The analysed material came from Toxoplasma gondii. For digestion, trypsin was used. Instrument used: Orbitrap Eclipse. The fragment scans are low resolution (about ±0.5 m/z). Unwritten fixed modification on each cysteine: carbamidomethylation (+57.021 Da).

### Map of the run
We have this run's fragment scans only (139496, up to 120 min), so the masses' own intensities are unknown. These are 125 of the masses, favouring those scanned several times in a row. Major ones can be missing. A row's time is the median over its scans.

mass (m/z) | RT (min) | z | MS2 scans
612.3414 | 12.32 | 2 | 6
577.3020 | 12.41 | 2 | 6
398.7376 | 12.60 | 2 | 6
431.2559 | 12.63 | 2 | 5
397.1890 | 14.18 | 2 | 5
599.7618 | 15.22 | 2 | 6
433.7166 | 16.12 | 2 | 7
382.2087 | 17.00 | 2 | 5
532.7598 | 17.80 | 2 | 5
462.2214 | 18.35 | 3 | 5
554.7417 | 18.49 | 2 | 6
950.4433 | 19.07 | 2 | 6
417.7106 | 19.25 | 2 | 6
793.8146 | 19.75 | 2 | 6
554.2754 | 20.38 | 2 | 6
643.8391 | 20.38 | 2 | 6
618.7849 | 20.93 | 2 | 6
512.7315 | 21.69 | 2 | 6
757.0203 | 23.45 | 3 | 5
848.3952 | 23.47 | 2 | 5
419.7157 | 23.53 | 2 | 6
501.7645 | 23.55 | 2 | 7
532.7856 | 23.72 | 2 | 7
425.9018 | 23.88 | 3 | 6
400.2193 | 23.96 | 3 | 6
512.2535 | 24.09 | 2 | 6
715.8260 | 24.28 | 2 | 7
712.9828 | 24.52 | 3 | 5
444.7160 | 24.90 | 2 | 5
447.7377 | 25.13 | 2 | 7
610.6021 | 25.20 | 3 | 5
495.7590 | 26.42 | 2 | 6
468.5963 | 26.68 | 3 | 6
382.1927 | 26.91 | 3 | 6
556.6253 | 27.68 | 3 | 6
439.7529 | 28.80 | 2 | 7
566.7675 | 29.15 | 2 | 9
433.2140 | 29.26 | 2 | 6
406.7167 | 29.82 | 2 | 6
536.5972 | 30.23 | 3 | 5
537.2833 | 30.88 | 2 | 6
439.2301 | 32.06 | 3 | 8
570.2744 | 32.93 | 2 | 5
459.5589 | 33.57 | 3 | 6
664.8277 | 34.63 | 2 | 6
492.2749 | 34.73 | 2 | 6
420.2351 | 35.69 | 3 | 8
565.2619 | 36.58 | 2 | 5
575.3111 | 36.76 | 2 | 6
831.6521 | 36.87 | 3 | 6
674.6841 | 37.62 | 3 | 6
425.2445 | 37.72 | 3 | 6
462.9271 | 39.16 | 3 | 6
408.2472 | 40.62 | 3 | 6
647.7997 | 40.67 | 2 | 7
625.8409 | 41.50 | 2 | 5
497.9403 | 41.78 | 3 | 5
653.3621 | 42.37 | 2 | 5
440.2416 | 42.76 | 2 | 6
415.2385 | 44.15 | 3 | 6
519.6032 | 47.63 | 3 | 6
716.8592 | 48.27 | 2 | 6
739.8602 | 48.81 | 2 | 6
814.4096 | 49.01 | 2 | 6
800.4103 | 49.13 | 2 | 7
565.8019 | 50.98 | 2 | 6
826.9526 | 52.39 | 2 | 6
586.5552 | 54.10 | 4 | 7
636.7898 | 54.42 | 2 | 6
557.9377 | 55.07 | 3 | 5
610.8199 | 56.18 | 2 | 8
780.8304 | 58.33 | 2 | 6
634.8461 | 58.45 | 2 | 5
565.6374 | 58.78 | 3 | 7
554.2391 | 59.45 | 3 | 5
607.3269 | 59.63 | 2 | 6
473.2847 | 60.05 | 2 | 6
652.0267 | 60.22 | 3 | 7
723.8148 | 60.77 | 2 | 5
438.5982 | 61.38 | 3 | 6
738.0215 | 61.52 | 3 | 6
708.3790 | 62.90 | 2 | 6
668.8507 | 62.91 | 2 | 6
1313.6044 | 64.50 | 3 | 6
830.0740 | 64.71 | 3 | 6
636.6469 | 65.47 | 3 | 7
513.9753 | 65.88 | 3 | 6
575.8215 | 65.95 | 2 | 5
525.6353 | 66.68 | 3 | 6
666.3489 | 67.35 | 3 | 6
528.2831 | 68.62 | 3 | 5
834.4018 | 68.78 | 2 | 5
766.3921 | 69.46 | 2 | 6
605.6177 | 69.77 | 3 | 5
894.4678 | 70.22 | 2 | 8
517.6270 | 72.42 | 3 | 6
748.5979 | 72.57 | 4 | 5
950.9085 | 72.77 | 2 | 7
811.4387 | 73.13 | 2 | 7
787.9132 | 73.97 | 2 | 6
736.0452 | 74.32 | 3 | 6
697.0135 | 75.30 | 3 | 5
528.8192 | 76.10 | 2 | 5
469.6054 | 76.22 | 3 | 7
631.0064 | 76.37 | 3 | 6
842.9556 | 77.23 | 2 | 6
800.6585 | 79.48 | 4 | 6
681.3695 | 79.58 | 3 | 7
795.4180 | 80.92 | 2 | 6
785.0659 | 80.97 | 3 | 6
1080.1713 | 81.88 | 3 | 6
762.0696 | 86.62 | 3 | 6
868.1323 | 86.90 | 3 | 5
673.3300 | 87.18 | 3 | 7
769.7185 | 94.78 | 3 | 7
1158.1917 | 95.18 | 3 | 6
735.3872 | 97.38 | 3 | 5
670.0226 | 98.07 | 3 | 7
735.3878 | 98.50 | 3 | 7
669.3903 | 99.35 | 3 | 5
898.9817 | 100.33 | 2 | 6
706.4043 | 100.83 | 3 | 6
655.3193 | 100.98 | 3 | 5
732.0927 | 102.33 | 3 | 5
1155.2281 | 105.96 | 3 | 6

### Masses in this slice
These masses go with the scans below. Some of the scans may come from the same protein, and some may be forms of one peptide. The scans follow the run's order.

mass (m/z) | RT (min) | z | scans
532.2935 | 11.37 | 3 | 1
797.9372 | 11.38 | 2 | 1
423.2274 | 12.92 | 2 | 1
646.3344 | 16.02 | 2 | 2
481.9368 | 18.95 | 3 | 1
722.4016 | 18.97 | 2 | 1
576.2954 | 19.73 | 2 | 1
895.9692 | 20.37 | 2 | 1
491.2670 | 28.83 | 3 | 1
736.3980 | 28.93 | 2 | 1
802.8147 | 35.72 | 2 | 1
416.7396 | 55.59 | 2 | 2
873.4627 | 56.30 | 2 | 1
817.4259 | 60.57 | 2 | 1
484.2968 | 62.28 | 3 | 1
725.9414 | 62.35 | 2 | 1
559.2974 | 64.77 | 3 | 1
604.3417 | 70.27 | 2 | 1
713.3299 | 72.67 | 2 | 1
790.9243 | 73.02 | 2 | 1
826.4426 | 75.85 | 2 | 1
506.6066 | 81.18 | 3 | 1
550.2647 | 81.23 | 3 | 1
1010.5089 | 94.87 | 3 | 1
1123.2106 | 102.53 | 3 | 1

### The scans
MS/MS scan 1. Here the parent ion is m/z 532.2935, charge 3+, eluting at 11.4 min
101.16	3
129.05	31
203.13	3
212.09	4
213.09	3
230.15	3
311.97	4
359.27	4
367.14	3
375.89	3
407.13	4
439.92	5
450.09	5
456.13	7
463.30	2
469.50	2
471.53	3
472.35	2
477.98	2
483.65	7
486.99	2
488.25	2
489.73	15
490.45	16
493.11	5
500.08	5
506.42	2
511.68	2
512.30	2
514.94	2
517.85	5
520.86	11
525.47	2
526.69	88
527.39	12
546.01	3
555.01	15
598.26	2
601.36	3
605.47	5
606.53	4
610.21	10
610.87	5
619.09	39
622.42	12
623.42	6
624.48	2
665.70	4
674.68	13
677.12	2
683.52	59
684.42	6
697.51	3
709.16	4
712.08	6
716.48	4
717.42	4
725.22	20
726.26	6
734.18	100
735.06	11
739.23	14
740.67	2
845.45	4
Potential peptides:
1. KTEQETKQPPRPR (very high)
Peak annotations: 525.47 [y4]; 622.42 [y5]; 375.89 [y6++]; 439.92 [y7++]; 490.45 [y8++]; 555.01 [y9++]; 619.09 [y10++]; 683.52 [y11++]; 734.18 [y12++]; 489.73 [y12+++]; 230.15 [b2]; 845.45 [b7]; 212.09 [b2-H2O]; 598.26 [b5-H2O]; 101.16 [a1]; 610.21 [y10-H2O++ or y10-NH3++]; 674.68 [y11-H2O++ or y11-NH3++]; 725.22 [y12-H2O++ or y12-NH3++]; 526.69 [p-H2O+++]; 623.42 [y5 isotope]

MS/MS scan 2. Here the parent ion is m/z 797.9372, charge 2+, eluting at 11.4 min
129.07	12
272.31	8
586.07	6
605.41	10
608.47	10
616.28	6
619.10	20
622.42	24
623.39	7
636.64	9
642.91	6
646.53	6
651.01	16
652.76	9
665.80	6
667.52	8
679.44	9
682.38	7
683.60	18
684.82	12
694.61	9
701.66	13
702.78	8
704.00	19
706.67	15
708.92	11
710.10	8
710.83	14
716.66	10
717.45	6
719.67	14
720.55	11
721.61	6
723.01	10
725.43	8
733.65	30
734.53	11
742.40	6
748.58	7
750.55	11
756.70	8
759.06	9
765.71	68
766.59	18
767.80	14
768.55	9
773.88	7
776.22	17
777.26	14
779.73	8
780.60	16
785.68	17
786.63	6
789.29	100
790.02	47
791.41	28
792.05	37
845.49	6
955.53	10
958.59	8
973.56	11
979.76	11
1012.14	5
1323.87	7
The same neutral mass as scan 1, in a different charge state and at about the same time. Shared peaks include scan 1's b7, y5, y10++ and y11++.
Potential peptides:
1. KTEQETKQPPRPR (very high)
Peak annotations: 272.31 [y2]; 622.42 [y5]; 750.55 [y6]; 979.76 [y8]; 619.10 [y10++]; 683.60 [y11++]; 616.28 [b5]; 845.49 [b7]; 973.56 [b8]; 1323.87 [b11]; 605.41 [y5-NH3]; 955.53 [b8-H2O]; 789.29 [p-H2O++]; 623.39 [y5 isotope]

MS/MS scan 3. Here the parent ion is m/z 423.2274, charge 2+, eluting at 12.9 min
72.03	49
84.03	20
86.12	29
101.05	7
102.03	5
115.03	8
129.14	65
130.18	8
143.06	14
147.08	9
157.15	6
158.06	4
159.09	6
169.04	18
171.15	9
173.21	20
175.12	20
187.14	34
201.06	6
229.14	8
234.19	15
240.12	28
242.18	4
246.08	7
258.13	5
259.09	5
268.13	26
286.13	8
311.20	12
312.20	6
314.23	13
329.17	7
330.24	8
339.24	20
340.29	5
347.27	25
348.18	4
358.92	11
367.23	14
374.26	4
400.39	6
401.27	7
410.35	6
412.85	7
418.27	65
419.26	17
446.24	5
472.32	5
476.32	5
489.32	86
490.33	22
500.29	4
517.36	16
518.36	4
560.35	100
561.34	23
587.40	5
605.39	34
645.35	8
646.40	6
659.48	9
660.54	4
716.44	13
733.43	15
Potential peptides:
1. EGVAAATAR (very high)
Peak annotations: 175.12 [y1]; 246.08 [y2]; 347.27 [y3]; 418.27 [y4]; 489.32 [y5]; 560.35 [y6]; 659.48 [y7]; 716.44 [y8]; 358.92 [y8++]; 187.14 [b2]; 286.13 [b3]; 157.15 [y1-H2O]; 229.14 [y2-NH3]; 401.27 [y4-NH3]; 472.32 [y5-NH3]; 169.04 [b2-H2O]; 268.13 [b3-H2O]; 339.24 [b4-H2O]; 410.35 [b5-H2O]; 159.09 [a2]; 258.13 [a3]; 72.03 [Imm-V]; 419.26 [y4 isotope]; 490.33 [y5 isotope]; 561.34 [y6 isotope]; 660.54 [y7 isotope]

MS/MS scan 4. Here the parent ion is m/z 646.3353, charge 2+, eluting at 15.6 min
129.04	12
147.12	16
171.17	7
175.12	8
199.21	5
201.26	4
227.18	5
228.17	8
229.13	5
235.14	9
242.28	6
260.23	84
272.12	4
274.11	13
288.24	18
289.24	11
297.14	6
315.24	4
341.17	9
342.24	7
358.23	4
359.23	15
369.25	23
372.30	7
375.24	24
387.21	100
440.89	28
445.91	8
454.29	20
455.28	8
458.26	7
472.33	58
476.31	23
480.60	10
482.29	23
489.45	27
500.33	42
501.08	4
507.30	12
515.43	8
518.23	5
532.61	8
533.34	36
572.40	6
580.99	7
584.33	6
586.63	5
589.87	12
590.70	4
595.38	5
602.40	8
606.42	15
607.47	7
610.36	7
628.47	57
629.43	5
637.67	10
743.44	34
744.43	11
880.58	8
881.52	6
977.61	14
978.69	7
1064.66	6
Potential peptides:
1. LNSPHHVNAFR (very high)
Peak annotations: 175.12 [y1]; 507.30 [y4]; 606.42 [y5]; 743.44 [y6]; 372.30 [y6++]; 880.58 [y7]; 440.89 [y7++]; 977.61 [y8]; 1064.66 [y9]; 589.87 [y10++]; 228.17 [b2]; 315.24 [b3]; 375.24 [y3-H2O]; 297.14 [b3-H2O]; 489.45 [y8++ or y4-H2O]; 637.67 [p-H2O++]; 607.47 [y5 isotope]; 744.43 [y6 isotope]; 978.69 [y8 isotope]

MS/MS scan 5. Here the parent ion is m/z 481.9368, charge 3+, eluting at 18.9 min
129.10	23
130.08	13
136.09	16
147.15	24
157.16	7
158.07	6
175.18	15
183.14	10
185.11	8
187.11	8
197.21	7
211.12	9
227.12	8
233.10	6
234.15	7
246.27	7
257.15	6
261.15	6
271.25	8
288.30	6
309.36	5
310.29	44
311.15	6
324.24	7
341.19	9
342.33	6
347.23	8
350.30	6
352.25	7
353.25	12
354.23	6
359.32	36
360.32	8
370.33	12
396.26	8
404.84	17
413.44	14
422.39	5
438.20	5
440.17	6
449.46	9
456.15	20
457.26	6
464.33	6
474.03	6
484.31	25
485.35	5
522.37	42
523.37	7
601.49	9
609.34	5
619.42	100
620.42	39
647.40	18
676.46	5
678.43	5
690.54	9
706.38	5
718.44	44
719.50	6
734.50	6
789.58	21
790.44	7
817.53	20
Potential peptides:
1. KKIPENDPYALR (very high)
Peak annotations: 175.18 [y1]; 288.30 [y2]; 359.32 [y3]; 522.37 [y4]; 619.42 [y5]; 310.29 [y5++]; 734.50 [y6]; 257.15 [b2]; 129.10 [b2++]; 370.33 [b3]; 413.44 [b7++]; 157.16 [y1-H2O]; 271.25 [y2-NH3]; 341.19 [y3-H2O]; 601.49 [y5-H2O]; 353.25 [b3-NH3]; 449.46 [b4-H2O]; 136.09 [Imm-Y]; 360.32 [y3 isotope]; 523.37 [y4 isotope]; 620.42 [y5 isotope]

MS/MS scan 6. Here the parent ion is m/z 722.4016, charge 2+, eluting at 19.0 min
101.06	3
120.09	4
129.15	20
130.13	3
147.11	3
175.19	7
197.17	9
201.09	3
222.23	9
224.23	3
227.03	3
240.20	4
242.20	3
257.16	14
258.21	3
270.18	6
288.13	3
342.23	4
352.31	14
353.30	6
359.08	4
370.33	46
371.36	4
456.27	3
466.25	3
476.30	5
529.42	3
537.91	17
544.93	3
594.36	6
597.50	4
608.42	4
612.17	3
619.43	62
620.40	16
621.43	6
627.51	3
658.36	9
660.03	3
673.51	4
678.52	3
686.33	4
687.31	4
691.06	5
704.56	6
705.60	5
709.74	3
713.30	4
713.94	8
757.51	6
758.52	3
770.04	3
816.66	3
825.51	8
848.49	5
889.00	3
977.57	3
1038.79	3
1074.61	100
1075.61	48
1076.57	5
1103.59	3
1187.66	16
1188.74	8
The same neutral mass as scan 5, at another charge and at about the same time. Recurring here: that scan's b2, b3, y1, y2 and y5.
Potential peptides:
1. KKIPENDPYALR (very high)
Peak annotations: 175.19 [y1]; 288.13 [y2]; 619.43 [y5]; 848.49 [y7]; 977.57 [y8]; 1074.61 [y9]; 537.91 [y9++]; 1187.66 [y10]; 594.36 [y10++]; 658.36 [y11++]; 257.16 [b2]; 370.33 [b3]; 825.51 [b7]; 270.18 [y2-H2O]; 240.20 [b2-NH3]; 352.31 [b3-H2O]; 371.36 [b3 isotope]; 620.40 [y5 isotope]; 1075.61 [y9 isotope]; 1188.74 [y10 isotope]

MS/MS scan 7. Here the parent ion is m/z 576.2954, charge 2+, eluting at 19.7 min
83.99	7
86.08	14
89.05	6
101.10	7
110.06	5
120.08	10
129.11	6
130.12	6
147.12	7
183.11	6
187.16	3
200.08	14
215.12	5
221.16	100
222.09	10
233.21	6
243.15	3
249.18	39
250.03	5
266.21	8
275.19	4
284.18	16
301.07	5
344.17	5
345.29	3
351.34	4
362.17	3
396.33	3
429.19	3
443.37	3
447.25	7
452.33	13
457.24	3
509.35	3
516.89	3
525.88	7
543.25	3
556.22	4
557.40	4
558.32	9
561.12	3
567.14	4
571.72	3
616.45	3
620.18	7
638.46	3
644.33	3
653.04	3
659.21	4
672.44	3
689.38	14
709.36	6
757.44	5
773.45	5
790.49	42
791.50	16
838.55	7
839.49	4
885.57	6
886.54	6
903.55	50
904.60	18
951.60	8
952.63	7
Potential peptides:
1. TFLTNQYHK (very high)
Peak annotations: 147.12 [y1]; 284.18 [y2]; 447.25 [y3]; 689.38 [y5]; 790.49 [y6]; 903.55 [y7]; 452.33 [y7++]; 249.18 [b2]; 362.17 [b3]; 129.11 [y1-H2O]; 130.12 [y1-NH3]; 266.21 [y2-H2O]; 558.32 [y4-NH3]; 672.44 [y5-NH3]; 773.45 [y6-NH3]; 885.57 [y7-H2O]; 344.17 [b3-H2O]; 221.16 [a2]; 86.08 [Imm-L/I]; 110.06 [Imm-H]; 120.08 [Imm-F]; 791.50 [y6 isotope]; 904.60 [y7 isotope]

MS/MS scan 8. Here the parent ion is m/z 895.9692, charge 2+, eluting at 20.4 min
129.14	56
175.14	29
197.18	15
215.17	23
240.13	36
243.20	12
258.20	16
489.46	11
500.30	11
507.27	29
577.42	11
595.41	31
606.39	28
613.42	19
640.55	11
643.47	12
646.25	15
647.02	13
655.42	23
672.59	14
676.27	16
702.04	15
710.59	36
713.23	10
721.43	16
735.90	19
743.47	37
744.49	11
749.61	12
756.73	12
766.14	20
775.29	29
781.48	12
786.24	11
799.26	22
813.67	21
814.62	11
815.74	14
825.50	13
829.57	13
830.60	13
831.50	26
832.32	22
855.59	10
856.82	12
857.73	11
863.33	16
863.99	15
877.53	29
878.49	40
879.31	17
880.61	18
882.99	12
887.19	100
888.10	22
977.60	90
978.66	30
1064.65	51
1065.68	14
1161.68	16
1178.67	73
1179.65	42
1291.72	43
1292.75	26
Compared with scan 4, this peptide measures about 499.27 Da heavier. Recurring here: that scan's y1, y4, y5, y6, y7, y8 and y9.
Potential peptides:
1. EIEKLNSPHHVNAFR (very high)
Peak annotations: 175.14 [y1]; 507.27 [y4]; 606.39 [y5]; 743.47 [y6]; 880.61 [y7]; 977.60 [y8]; 1064.65 [y9]; 1178.67 [y10]; 1291.72 [y11]; 710.59 [y12++]; 831.50 [y14++]; 243.20 [b2]; 500.30 [b4]; 613.42 [b5]; 595.41 [b5-H2O]; 215.17 [a2]; 887.19 [p-H2O++]; 744.49 [y6 isotope]; 978.66 [y8 isotope]; 1065.68 [y9 isotope]; 1179.65 [y10 isotope]; 1292.75 [y11 isotope]

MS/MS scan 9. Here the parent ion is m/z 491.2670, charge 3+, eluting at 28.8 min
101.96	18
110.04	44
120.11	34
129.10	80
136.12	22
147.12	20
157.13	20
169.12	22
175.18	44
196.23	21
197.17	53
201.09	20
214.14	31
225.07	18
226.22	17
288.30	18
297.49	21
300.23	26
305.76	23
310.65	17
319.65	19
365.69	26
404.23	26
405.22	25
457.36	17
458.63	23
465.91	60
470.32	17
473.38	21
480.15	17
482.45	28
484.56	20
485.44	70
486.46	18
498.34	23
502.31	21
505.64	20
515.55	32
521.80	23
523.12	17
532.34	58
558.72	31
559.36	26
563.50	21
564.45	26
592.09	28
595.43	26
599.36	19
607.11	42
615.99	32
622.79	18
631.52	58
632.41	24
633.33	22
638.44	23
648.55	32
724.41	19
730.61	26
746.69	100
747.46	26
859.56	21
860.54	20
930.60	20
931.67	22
Potential peptides:
1. QINSVAEVVKNDR (very high)
Peak annotations: 175.18 [y1]; 404.23 [y3]; 532.34 [y4]; 631.52 [y5]; 730.61 [y6]; 365.69 [y6++]; 859.56 [y7]; 930.60 [y8]; 465.91 [y8++]; 515.55 [y9++]; 558.72 [y10++]; 615.99 [y11++]; 592.09 [b11++]; 157.13 [y1-H2O]; 724.41 [b7-H2O]; 214.14 [a2]; 485.44 [p-H2O+++]; 632.41 [y5 isotope]

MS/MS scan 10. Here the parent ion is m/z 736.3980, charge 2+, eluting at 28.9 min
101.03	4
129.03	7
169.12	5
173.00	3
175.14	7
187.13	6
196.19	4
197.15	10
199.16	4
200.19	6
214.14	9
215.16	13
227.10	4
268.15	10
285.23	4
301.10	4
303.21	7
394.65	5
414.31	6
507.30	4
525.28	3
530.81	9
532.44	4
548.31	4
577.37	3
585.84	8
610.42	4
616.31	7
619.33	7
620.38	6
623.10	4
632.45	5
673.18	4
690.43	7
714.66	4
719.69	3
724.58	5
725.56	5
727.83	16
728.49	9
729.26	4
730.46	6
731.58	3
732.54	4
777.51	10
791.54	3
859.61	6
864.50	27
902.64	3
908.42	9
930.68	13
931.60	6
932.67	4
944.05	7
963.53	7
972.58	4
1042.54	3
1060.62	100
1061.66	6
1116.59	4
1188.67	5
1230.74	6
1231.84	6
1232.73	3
The same neutral mass as scan 9, at another charge and at about the same time. Shared peaks include scan 9's y1, y4, y6, y7 and y8.
Potential peptides:
1. QINSVAEVVKNDR (high)
Peak annotations: 175.14 [y1]; 532.44 [y4]; 730.46 [y6]; 859.61 [y7]; 930.68 [y8]; 1116.59 [y10]; 1230.74 [y11]; 525.28 [b5-NH3]; 724.58 [b7-H2O]; 101.03 [a1]; 214.14 [a2]; 731.58 [y6 isotope]; 931.60 [y8 isotope]; 1231.84 [y11 isotope]

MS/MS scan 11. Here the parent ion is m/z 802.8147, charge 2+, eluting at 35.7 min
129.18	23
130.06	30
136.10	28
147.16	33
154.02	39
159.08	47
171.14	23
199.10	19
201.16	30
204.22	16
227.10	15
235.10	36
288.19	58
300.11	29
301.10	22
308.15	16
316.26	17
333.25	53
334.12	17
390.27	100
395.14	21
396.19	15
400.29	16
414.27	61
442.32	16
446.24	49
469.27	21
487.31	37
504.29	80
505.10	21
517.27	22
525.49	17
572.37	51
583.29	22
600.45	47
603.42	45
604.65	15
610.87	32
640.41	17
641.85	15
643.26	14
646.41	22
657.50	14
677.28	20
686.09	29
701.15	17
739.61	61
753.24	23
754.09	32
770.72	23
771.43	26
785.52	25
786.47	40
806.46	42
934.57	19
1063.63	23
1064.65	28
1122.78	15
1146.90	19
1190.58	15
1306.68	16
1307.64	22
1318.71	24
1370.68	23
Potential peptides:
1. SM[+15.9949]CM[+15.9949]EQCEALWK (very high)
Peak annotations: 147.16 [y1]; 333.25 [y2]; 446.24 [y3]; 517.27 [y4]; 646.41 [y5]; 806.46 [y6]; 934.57 [y7]; 1063.63 [y8]; 1370.68 [y10]; 686.09 [y10++]; 235.10 [b2]; 395.14 [b3]; 129.18 [y1-H2O]; 130.06 [y1-NH3]; 316.26 [y2-NH3]; 643.26 [a5]; 159.08 [Imm-W]

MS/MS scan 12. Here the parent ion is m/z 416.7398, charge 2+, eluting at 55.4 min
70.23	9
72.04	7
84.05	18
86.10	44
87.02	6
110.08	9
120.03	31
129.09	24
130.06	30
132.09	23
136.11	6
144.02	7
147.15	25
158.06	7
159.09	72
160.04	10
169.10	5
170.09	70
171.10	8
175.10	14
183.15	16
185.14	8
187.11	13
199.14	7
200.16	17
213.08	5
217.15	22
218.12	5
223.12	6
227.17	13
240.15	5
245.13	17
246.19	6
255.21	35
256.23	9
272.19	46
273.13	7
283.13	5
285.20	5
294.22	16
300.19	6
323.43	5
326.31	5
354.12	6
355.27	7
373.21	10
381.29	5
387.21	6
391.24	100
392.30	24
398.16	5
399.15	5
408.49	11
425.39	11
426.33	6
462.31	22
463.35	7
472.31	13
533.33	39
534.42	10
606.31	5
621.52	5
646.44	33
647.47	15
Potential peptides:
1. WLAAPFK (very high)
Peak annotations: 147.15 [y1]; 294.22 [y2]; 391.24 [y3]; 462.31 [y4]; 533.33 [y5]; 646.44 [y6]; 300.19 [b2]; 129.09 [y1-H2O]; 373.21 [y3-H2O]; 272.19 [a2]; 70.23 [Imm-P]; 86.10 [Imm-L/I]; 120.03 [Imm-F]; 392.30 [y3 isotope]; 463.35 [y4 isotope]; 534.42 [y5 isotope]; 647.47 [y6 isotope]

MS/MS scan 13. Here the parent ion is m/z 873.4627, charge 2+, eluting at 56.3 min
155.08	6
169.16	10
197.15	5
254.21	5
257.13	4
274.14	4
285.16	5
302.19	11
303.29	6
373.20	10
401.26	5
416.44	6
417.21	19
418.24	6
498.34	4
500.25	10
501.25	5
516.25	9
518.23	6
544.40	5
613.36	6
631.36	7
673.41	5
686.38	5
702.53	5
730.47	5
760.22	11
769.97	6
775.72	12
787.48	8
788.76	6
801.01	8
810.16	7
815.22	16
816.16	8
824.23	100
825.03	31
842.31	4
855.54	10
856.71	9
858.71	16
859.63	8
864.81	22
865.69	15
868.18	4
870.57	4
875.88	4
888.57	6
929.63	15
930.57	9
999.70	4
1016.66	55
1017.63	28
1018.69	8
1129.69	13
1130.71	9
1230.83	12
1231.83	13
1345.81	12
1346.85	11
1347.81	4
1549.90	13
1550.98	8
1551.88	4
Potential peptides:
1. VPGFDTISAANEQLRK (very high)
Peak annotations: 303.29 [y2]; 416.44 [y3]; 544.40 [y4]; 787.48 [y6]; 858.71 [y7]; 929.63 [y8]; 1016.66 [y9]; 1129.69 [y10]; 1230.83 [y11]; 1345.81 [y12]; 1549.90 [y14]; 775.72 [y14++]; 824.23 [y15++]; 197.15 [b2]; 254.21 [b3]; 401.26 [b4]; 516.25 [b5]; 730.47 [b7]; 888.57 [b9]; 999.70 [y9-NH3]; 815.22 [y15-H2O++]; 498.34 [b5-H2O]; 870.57 [b9-H2O]; 169.16 [a2]; 373.20 [a4]; 702.53 [a7]; 864.81 [p-H2O++]; 859.63 [y7 isotope]; 930.57 [y8 isotope]; 1017.63 [y9 isotope]; 1130.71 [y10 isotope]; 1346.85 [y12 isotope]; 1550.98 [y14 isotope]

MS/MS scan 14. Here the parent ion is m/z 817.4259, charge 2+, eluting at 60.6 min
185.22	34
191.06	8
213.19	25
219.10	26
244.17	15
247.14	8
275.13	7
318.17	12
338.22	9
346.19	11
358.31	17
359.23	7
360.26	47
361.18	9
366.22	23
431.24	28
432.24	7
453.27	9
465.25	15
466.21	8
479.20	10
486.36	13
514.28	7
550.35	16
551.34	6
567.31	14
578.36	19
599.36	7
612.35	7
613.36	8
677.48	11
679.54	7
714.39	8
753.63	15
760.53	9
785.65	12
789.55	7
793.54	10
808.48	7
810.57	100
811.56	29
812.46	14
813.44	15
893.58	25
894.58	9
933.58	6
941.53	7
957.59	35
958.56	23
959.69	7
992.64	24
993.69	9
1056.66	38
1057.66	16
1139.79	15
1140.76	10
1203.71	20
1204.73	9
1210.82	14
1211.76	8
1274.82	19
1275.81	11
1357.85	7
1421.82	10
Potential peptides:
1. LVM[+15.9949]AFVM[+15.9949]PNLQNPK (very high)
Peak annotations: 244.17 [y2]; 358.31 [y3]; 486.36 [y4]; 599.36 [y5]; 810.57 [y7]; 957.59 [y8]; 1056.66 [y9]; 1203.71 [y10]; 1274.82 [y11]; 1421.82 [y12]; 213.19 [b2]; 360.26 [b3]; 431.24 [b4]; 578.36 [b5]; 677.48 [b6]; 793.54 [y7-NH3]; 185.22 [a2]; 550.35 [a5]; 893.58 [a8]; 808.48 [p-H2O++]; 361.18 [b3 isotope]; 432.24 [b4 isotope]; 811.56 [y7 isotope]; 958.56 [y8 isotope]; 1057.66 [y9 isotope]; 1204.73 [y10 isotope]; 1275.81 [y11 isotope]

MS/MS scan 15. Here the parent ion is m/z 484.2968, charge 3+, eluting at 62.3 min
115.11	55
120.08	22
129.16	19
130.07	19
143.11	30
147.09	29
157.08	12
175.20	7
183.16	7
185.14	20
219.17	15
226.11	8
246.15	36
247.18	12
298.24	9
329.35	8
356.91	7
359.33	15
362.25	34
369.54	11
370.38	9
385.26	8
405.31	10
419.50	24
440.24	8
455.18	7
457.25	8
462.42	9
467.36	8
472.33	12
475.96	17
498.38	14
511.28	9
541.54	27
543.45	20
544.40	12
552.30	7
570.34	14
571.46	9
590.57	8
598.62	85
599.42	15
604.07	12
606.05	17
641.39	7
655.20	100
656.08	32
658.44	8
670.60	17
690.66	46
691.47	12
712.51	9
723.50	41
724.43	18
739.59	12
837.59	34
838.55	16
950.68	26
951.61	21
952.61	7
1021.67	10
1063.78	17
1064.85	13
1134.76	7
Potential peptides:
1. AALNARDPVALLVK (very high)
Peak annotations: 147.09 [y1]; 246.15 [y2]; 359.33 [y3]; 472.33 [y4]; 543.45 [y5]; 739.59 [y7]; 541.54 [y10++]; 598.62 [y11++]; 655.20 [y12++]; 690.66 [y13++]; 143.11 [b2]; 712.51 [b7]; 356.91 [b7++]; 405.31 [b8++]; 130.07 [y1-NH3]; 115.11 [a2]

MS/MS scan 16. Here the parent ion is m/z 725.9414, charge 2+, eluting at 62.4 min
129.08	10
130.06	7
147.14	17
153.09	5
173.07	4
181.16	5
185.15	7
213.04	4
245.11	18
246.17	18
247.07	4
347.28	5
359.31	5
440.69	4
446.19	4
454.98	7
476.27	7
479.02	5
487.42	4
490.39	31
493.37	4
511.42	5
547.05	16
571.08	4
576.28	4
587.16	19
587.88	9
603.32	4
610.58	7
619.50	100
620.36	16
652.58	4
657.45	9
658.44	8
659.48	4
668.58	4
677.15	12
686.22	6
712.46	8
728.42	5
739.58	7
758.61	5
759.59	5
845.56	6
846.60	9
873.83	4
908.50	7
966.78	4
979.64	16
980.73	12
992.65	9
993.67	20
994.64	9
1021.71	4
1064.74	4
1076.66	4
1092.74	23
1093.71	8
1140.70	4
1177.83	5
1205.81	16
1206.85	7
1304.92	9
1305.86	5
Same neutral mass as scan 15, at another charge and at about the same time. The peaks in common include that scan's b7, y1, y2, y3 and y7.
Potential peptides:
1. AALNARDPVALLVK (high)
Peak annotations: 147.14 [y1]; 246.17 [y2]; 359.31 [y3]; 739.58 [y7]; 712.46 [b7]; 908.50 [b9]; 979.64 [b10]; 490.39 [b10++]; 1092.74 [b11]; 547.05 [b11++]; 1205.81 [b12]; 1304.92 [b13]; 992.65 [y9-H2O]; 993.67 [y9-NH3]; 980.73 [b10 isotope]; 994.64 [y9-NH3 isotope]; 1093.71 [b11 isotope]; 1206.85 [b12 isotope]; 1305.86 [b13 isotope]

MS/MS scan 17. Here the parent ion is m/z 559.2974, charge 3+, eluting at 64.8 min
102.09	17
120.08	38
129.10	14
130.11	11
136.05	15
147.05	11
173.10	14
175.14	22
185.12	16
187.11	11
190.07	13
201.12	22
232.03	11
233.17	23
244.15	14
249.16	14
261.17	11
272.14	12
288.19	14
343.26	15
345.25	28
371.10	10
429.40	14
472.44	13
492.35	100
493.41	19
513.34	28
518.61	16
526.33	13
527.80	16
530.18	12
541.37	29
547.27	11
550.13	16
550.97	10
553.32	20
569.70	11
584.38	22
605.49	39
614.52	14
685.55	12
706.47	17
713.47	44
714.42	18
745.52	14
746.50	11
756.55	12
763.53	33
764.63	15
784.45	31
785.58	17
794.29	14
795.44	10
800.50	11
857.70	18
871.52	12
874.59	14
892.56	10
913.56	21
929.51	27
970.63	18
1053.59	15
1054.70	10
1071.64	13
Potential peptides:
1. DRLQAEAEGTIFLGR (very high)
Peak annotations: 175.14 [y1]; 345.25 [y3]; 492.35 [y4]; 605.49 [y5]; 706.47 [y6]; 763.53 [y7]; 892.56 [y8]; 272.14 [b2]; 513.34 [b4]; 584.38 [b5]; 713.47 [b6]; 784.45 [b7]; 913.56 [b8]; 970.63 [b9]; 1071.64 [b10]; 1053.59 [b10-H2O]; 244.15 [a2]; 120.08 [Imm-F]; 493.41 [y4 isotope]; 714.42 [b6 isotope]; 764.63 [y7 isotope]; 785.58 [b7 isotope]; 1054.70 [b10-H2O isotope]

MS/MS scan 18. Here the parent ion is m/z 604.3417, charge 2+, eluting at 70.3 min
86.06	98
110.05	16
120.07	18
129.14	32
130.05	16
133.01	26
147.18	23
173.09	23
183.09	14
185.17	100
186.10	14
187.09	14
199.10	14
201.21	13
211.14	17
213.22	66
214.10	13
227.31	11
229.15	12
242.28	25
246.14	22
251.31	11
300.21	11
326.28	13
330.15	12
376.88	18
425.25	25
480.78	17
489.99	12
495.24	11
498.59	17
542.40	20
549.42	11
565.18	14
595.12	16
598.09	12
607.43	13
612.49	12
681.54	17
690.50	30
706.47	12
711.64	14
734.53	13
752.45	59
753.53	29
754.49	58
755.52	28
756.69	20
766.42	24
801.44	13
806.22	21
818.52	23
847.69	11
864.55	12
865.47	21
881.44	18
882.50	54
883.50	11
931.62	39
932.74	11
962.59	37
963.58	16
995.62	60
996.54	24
Potential peptides:
1. VLLQFEM[+15.9949]ALK (very high)
Peak annotations: 147.18 [y1]; 607.43 [y5]; 754.49 [y6]; 882.50 [y7]; 995.62 [y8]; 213.22 [b2]; 326.28 [b3]; 129.14 [y1-H2O]; 242.28 [y2-H2O]; 865.47 [y7-NH3]; 185.17 [a2]; 86.06 [Imm-L/I]; 120.07 [Imm-F]; 755.52 [y6 isotope]; 883.50 [y7 isotope]; 996.54 [y8 isotope]

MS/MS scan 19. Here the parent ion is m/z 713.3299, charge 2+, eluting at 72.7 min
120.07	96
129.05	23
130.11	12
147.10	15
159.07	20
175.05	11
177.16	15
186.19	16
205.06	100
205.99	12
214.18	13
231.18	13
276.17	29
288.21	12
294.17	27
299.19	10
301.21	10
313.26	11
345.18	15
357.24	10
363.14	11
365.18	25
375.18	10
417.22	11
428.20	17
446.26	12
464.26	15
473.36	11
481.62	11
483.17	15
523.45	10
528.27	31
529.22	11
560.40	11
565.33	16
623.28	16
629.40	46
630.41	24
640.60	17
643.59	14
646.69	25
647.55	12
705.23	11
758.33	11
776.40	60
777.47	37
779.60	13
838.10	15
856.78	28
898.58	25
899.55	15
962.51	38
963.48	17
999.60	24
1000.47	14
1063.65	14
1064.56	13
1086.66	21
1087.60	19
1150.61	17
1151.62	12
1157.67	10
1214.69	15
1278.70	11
Potential peptides:
1. FGASTWFTYAM[+15.9949]K (very high)
Peak annotations: 147.10 [y1]; 294.17 [y2]; 365.18 [y3]; 528.27 [y4]; 629.40 [y5]; 776.40 [y6]; 962.51 [y7]; 1063.65 [y8]; 1150.61 [y9]; 1278.70 [y11]; 205.06 [b2]; 276.17 [b3]; 363.14 [b4]; 464.26 [b5]; 898.58 [b8]; 129.05 [y1-H2O]; 345.18 [b4-H2O]; 446.26 [b5-H2O]; 177.16 [a2]; 159.07 [Imm-W]; 529.22 [y4 isotope]; 630.41 [y5 isotope]; 777.47 [y6 isotope]; 899.55 [b8 isotope]; 963.48 [y7 isotope]; 1151.62 [y9 isotope]

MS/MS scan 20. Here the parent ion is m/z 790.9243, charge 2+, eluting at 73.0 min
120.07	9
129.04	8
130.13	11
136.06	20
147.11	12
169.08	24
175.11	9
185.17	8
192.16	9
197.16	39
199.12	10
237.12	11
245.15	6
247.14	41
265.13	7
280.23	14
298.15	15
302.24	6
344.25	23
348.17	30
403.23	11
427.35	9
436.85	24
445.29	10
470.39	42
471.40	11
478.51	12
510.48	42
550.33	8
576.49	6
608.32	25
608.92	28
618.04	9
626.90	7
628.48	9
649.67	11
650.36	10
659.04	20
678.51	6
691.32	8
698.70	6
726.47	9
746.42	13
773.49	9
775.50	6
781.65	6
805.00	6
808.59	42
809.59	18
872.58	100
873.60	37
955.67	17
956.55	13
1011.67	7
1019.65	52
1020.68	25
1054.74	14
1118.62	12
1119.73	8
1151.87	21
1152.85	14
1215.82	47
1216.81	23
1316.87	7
Potential peptides:
1. YTTPVFPM[+15.9949]SAPLIK (very high)
Peak annotations: 147.11 [y1]; 470.39 [y4]; 628.48 [y6]; 775.50 [y7]; 872.58 [y8]; 436.85 [y8++]; 1019.65 [y9]; 510.48 [y9++]; 1118.62 [y10]; 1215.82 [y11]; 608.32 [y11++]; 1316.87 [y12]; 659.04 [y12++]; 265.13 [b2]; 129.04 [y1-H2O]; 130.13 [y1-NH3]; 247.14 [b2-H2O]; 348.17 [b3-H2O]; 445.29 [b4-H2O]; 691.32 [b6-H2O]; 237.12 [a2]; 120.07 [Imm-F]; 471.40 [y4 isotope]; 873.60 [y8 isotope]; 1020.68 [y9 isotope]; 1119.73 [y10 isotope]; 1216.81 [y11 isotope]

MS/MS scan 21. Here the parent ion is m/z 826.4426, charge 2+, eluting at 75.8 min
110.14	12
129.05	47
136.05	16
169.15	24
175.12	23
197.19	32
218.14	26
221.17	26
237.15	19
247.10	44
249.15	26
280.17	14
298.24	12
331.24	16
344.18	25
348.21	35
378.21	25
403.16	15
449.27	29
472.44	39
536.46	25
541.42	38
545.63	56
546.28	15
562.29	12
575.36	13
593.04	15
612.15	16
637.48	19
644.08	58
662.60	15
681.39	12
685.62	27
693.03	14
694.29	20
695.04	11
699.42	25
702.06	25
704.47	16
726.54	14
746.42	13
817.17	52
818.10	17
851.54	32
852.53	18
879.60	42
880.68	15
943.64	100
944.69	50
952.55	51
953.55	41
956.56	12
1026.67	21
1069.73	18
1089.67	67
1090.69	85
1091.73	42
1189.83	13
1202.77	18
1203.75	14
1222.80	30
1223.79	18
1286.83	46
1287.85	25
Relative to scan 20, the neutral mass is about 71.04 Da heavier. Shifted by that mass, divided by the ion's charge: that scan's y1 to 218.14 (y2 here), y4 to 541.42 (y5 here), y6 to 699.42 (y7 here), y8 to 943.64 (y9 here), y8++ to 472.44 (y9++ here).
Potential peptides:
1. YTTPVFPM[+15.9949]SAPLIKA (very high)
Peak annotations: 218.14 [y2]; 331.24 [y3]; 541.42 [y5]; 699.42 [y7]; 943.64 [y9]; 472.44 [y9++]; 1090.69 [y10]; 1189.83 [y11]; 1286.83 [y12]; 644.08 [y12++]; 562.29 [b5]; 685.62 [y13-H2O++]; 247.10 [b2-H2O]; 348.21 [b3-H2O]; 237.15 [a2]; 681.39 [a6]; 817.17 [p-H2O++]; 944.69 [y9 isotope]; 1091.73 [y10 isotope]; 1287.85 [y12 isotope]

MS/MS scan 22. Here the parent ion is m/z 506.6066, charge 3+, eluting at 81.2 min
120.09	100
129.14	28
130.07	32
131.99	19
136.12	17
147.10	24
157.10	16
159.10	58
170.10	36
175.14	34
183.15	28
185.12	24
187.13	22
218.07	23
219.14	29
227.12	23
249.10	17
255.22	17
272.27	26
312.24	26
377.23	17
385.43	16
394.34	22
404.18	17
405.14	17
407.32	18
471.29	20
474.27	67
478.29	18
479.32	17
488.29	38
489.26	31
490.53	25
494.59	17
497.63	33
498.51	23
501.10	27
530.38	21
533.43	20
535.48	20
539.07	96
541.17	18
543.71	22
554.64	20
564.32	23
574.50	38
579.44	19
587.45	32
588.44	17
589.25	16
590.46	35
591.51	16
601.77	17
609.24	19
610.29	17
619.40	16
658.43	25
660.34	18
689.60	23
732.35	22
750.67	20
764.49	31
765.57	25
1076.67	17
Potential peptides:
1. WLAAPFKNWWAK (very high)
Peak annotations: 147.10 [y1]; 218.07 [y2]; 404.18 [y3]; 590.46 [y4]; 490.53 [y7++]; 1076.67 [y8]; 539.07 [y8++]; 574.50 [y9++]; 129.14 [y1-H2O]; 272.27 [a2]; 120.09 [Imm-F]; 159.10 [Imm-W]; 591.51 [y4 isotope]

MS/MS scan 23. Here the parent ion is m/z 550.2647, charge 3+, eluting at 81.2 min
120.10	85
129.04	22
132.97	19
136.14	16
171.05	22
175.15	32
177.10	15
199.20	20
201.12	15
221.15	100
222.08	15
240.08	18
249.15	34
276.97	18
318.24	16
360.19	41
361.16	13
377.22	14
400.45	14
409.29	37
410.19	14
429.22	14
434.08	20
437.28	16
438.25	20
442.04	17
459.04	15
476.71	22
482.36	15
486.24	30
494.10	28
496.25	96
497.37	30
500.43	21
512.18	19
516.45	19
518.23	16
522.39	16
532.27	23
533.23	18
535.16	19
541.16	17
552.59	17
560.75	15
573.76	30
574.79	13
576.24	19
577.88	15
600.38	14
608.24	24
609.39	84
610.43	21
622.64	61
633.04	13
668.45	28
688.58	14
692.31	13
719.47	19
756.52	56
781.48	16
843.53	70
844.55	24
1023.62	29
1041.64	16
Potential peptides:
1. TFCAQPTSFLSSFR (very high)
Peak annotations: 175.15 [y1]; 409.29 [y3]; 496.25 [y4]; 609.39 [y5]; 756.52 [y6]; 843.53 [y7]; 1041.64 [y9]; 249.15 [b2]; 608.24 [b5]; 438.25 [b8-H2O++]; 221.15 [a2]; 120.10 [Imm-F]; 410.19 [y3 isotope]; 497.37 [y4 isotope]; 610.43 [y5 isotope]; 844.55 [y7 isotope]

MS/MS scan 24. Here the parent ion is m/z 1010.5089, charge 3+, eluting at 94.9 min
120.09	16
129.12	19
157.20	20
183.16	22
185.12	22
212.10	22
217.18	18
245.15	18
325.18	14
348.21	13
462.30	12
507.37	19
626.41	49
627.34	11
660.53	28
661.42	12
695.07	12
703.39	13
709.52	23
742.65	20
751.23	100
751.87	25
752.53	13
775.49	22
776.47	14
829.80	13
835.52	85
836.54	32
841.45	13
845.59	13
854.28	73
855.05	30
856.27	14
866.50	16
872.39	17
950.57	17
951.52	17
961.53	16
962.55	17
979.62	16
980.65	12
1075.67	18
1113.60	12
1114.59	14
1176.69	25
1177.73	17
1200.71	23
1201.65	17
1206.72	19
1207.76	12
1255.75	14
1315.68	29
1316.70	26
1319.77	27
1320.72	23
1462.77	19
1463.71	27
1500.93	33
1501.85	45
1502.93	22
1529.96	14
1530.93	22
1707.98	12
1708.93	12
Potential peptides:
1. GEKLPEGM[+15.9949]SFGGIPIPNLTNWDAQLNSK (high)
Peak annotations: 348.21 [y3]; 660.53 [y6]; 775.49 [y7]; 961.53 [y8]; 1075.67 [y9]; 1176.69 [y10]; 1500.93 [y13]; 751.23 [y13++]; 1206.72 [b12]; 1319.77 [b13]; 1529.96 [b15]; 129.12 [y1-H2O]; 217.18 [y2-NH3]; 507.37 [b5-H2O]; 841.45 [b8-NH3]; 626.41 [a6]; 120.09 [Imm-F]; 661.42 [y6 isotope]; 776.47 [y7 isotope]; 1177.73 [y10 isotope]; 1207.76 [b12 isotope]; 1320.72 [b13 isotope]

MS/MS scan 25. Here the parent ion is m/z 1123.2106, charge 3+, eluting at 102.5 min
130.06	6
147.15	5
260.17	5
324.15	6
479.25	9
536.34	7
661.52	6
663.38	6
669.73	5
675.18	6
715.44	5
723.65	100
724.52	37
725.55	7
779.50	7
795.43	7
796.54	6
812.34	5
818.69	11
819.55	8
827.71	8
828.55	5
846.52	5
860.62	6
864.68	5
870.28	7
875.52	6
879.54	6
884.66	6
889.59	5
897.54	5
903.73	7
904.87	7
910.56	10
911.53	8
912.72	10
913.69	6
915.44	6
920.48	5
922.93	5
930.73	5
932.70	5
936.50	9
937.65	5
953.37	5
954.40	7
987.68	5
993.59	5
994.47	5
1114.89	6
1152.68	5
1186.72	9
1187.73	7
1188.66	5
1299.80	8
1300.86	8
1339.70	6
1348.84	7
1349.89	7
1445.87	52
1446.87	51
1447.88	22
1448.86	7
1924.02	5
Potential peptides:
1. NLHNPSSWGDTELDSLGVPPEPFVQDFEIK (high)
Peak annotations: 147.15 [y1]; 260.17 [y2]; 536.34 [y4]; 779.50 [y6]; 1348.84 [y11]; 1445.87 [y12]; 723.65 [y12++]; 479.25 [b4]; 663.38 [b6]; 936.50 [b8]; 993.59 [b9]; 827.71 [b15++]; 912.72 [b17++]; 818.69 [b15-H2O++]; 937.65 [b8 isotope]; 1349.89 [y11 isotope]; 1446.87 [y12 isotope]

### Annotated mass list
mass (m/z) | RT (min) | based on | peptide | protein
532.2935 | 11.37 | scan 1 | KTEQETKQPPRPR | RON2
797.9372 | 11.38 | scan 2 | KTEQETKQPPRPR | RON2
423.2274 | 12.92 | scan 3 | EGVAAATAR | RON2
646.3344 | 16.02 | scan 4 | LNSPHHVNAFR | RON2
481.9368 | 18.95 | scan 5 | KKIPENDPYALR | RON2
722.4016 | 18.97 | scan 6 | KKIPENDPYALR | RON2
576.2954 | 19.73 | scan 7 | TFLTNQYHK | RON2
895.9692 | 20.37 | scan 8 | EIEKLNSPHHVNAFR | RON2
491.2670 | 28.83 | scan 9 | QINSVAEVVKNDR | RON2
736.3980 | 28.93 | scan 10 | QINSVAEVVKNDR | RON2
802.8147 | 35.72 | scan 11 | SM[+15.9949]CM[+15.9949]EQCEALWK | RON2
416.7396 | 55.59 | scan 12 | WLAAPFK | RON2
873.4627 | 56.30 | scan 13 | VPGFDTISAANEQLRK | RON2
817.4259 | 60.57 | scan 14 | LVM[+15.9949]AFVM[+15.9949]PNLQNPK | RON2
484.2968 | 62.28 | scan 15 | AALNARDPVALLVK | RON2
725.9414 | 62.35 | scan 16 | AALNARDPVALLVK | RON2
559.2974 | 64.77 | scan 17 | DRLQAEAEGTIFLGR | RON2
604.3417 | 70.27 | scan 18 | VLLQFEM[+15.9949]ALK | RON2
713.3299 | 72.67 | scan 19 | FGASTWFTYAM[+15.9949]K | RON2
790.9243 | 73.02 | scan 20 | YTTPVFPM[+15.9949]SAPLIK | RON2
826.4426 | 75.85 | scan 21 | YTTPVFPM[+15.9949]SAPLIKA | RON2
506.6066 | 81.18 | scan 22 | WLAAPFKNWWAK | RON2
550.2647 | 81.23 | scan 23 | TFCAQPTSFLSSFR | RON2
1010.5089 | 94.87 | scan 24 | GEKLPEGM[+15.9949]SFGGIPIPNLTNWDAQLNSK | RON2
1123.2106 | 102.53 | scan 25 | NLHNPSSWGDTELDSLGVPPEPFVQDFEIK | RON2

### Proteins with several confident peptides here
- Scans 1, 2, 3, 4, 5, 6, 7, 8, 9, 10, 11, 12, 13, 14, 15, 16, 17, 18, 19, 20, 21, 22, 23, 24 and 25: 21 peptides of Rhoptry neck protein 2 (RON2, B6KV60). These scans cover residues 692-703, 714-736, 926-953, 969-982, 986-1000, 1054-1066, 1093-1117, 1143-1168, 1182-1196, 1223-1234, 1375-1384, 1393-1404 and 1422-1479 of its 1479 residues.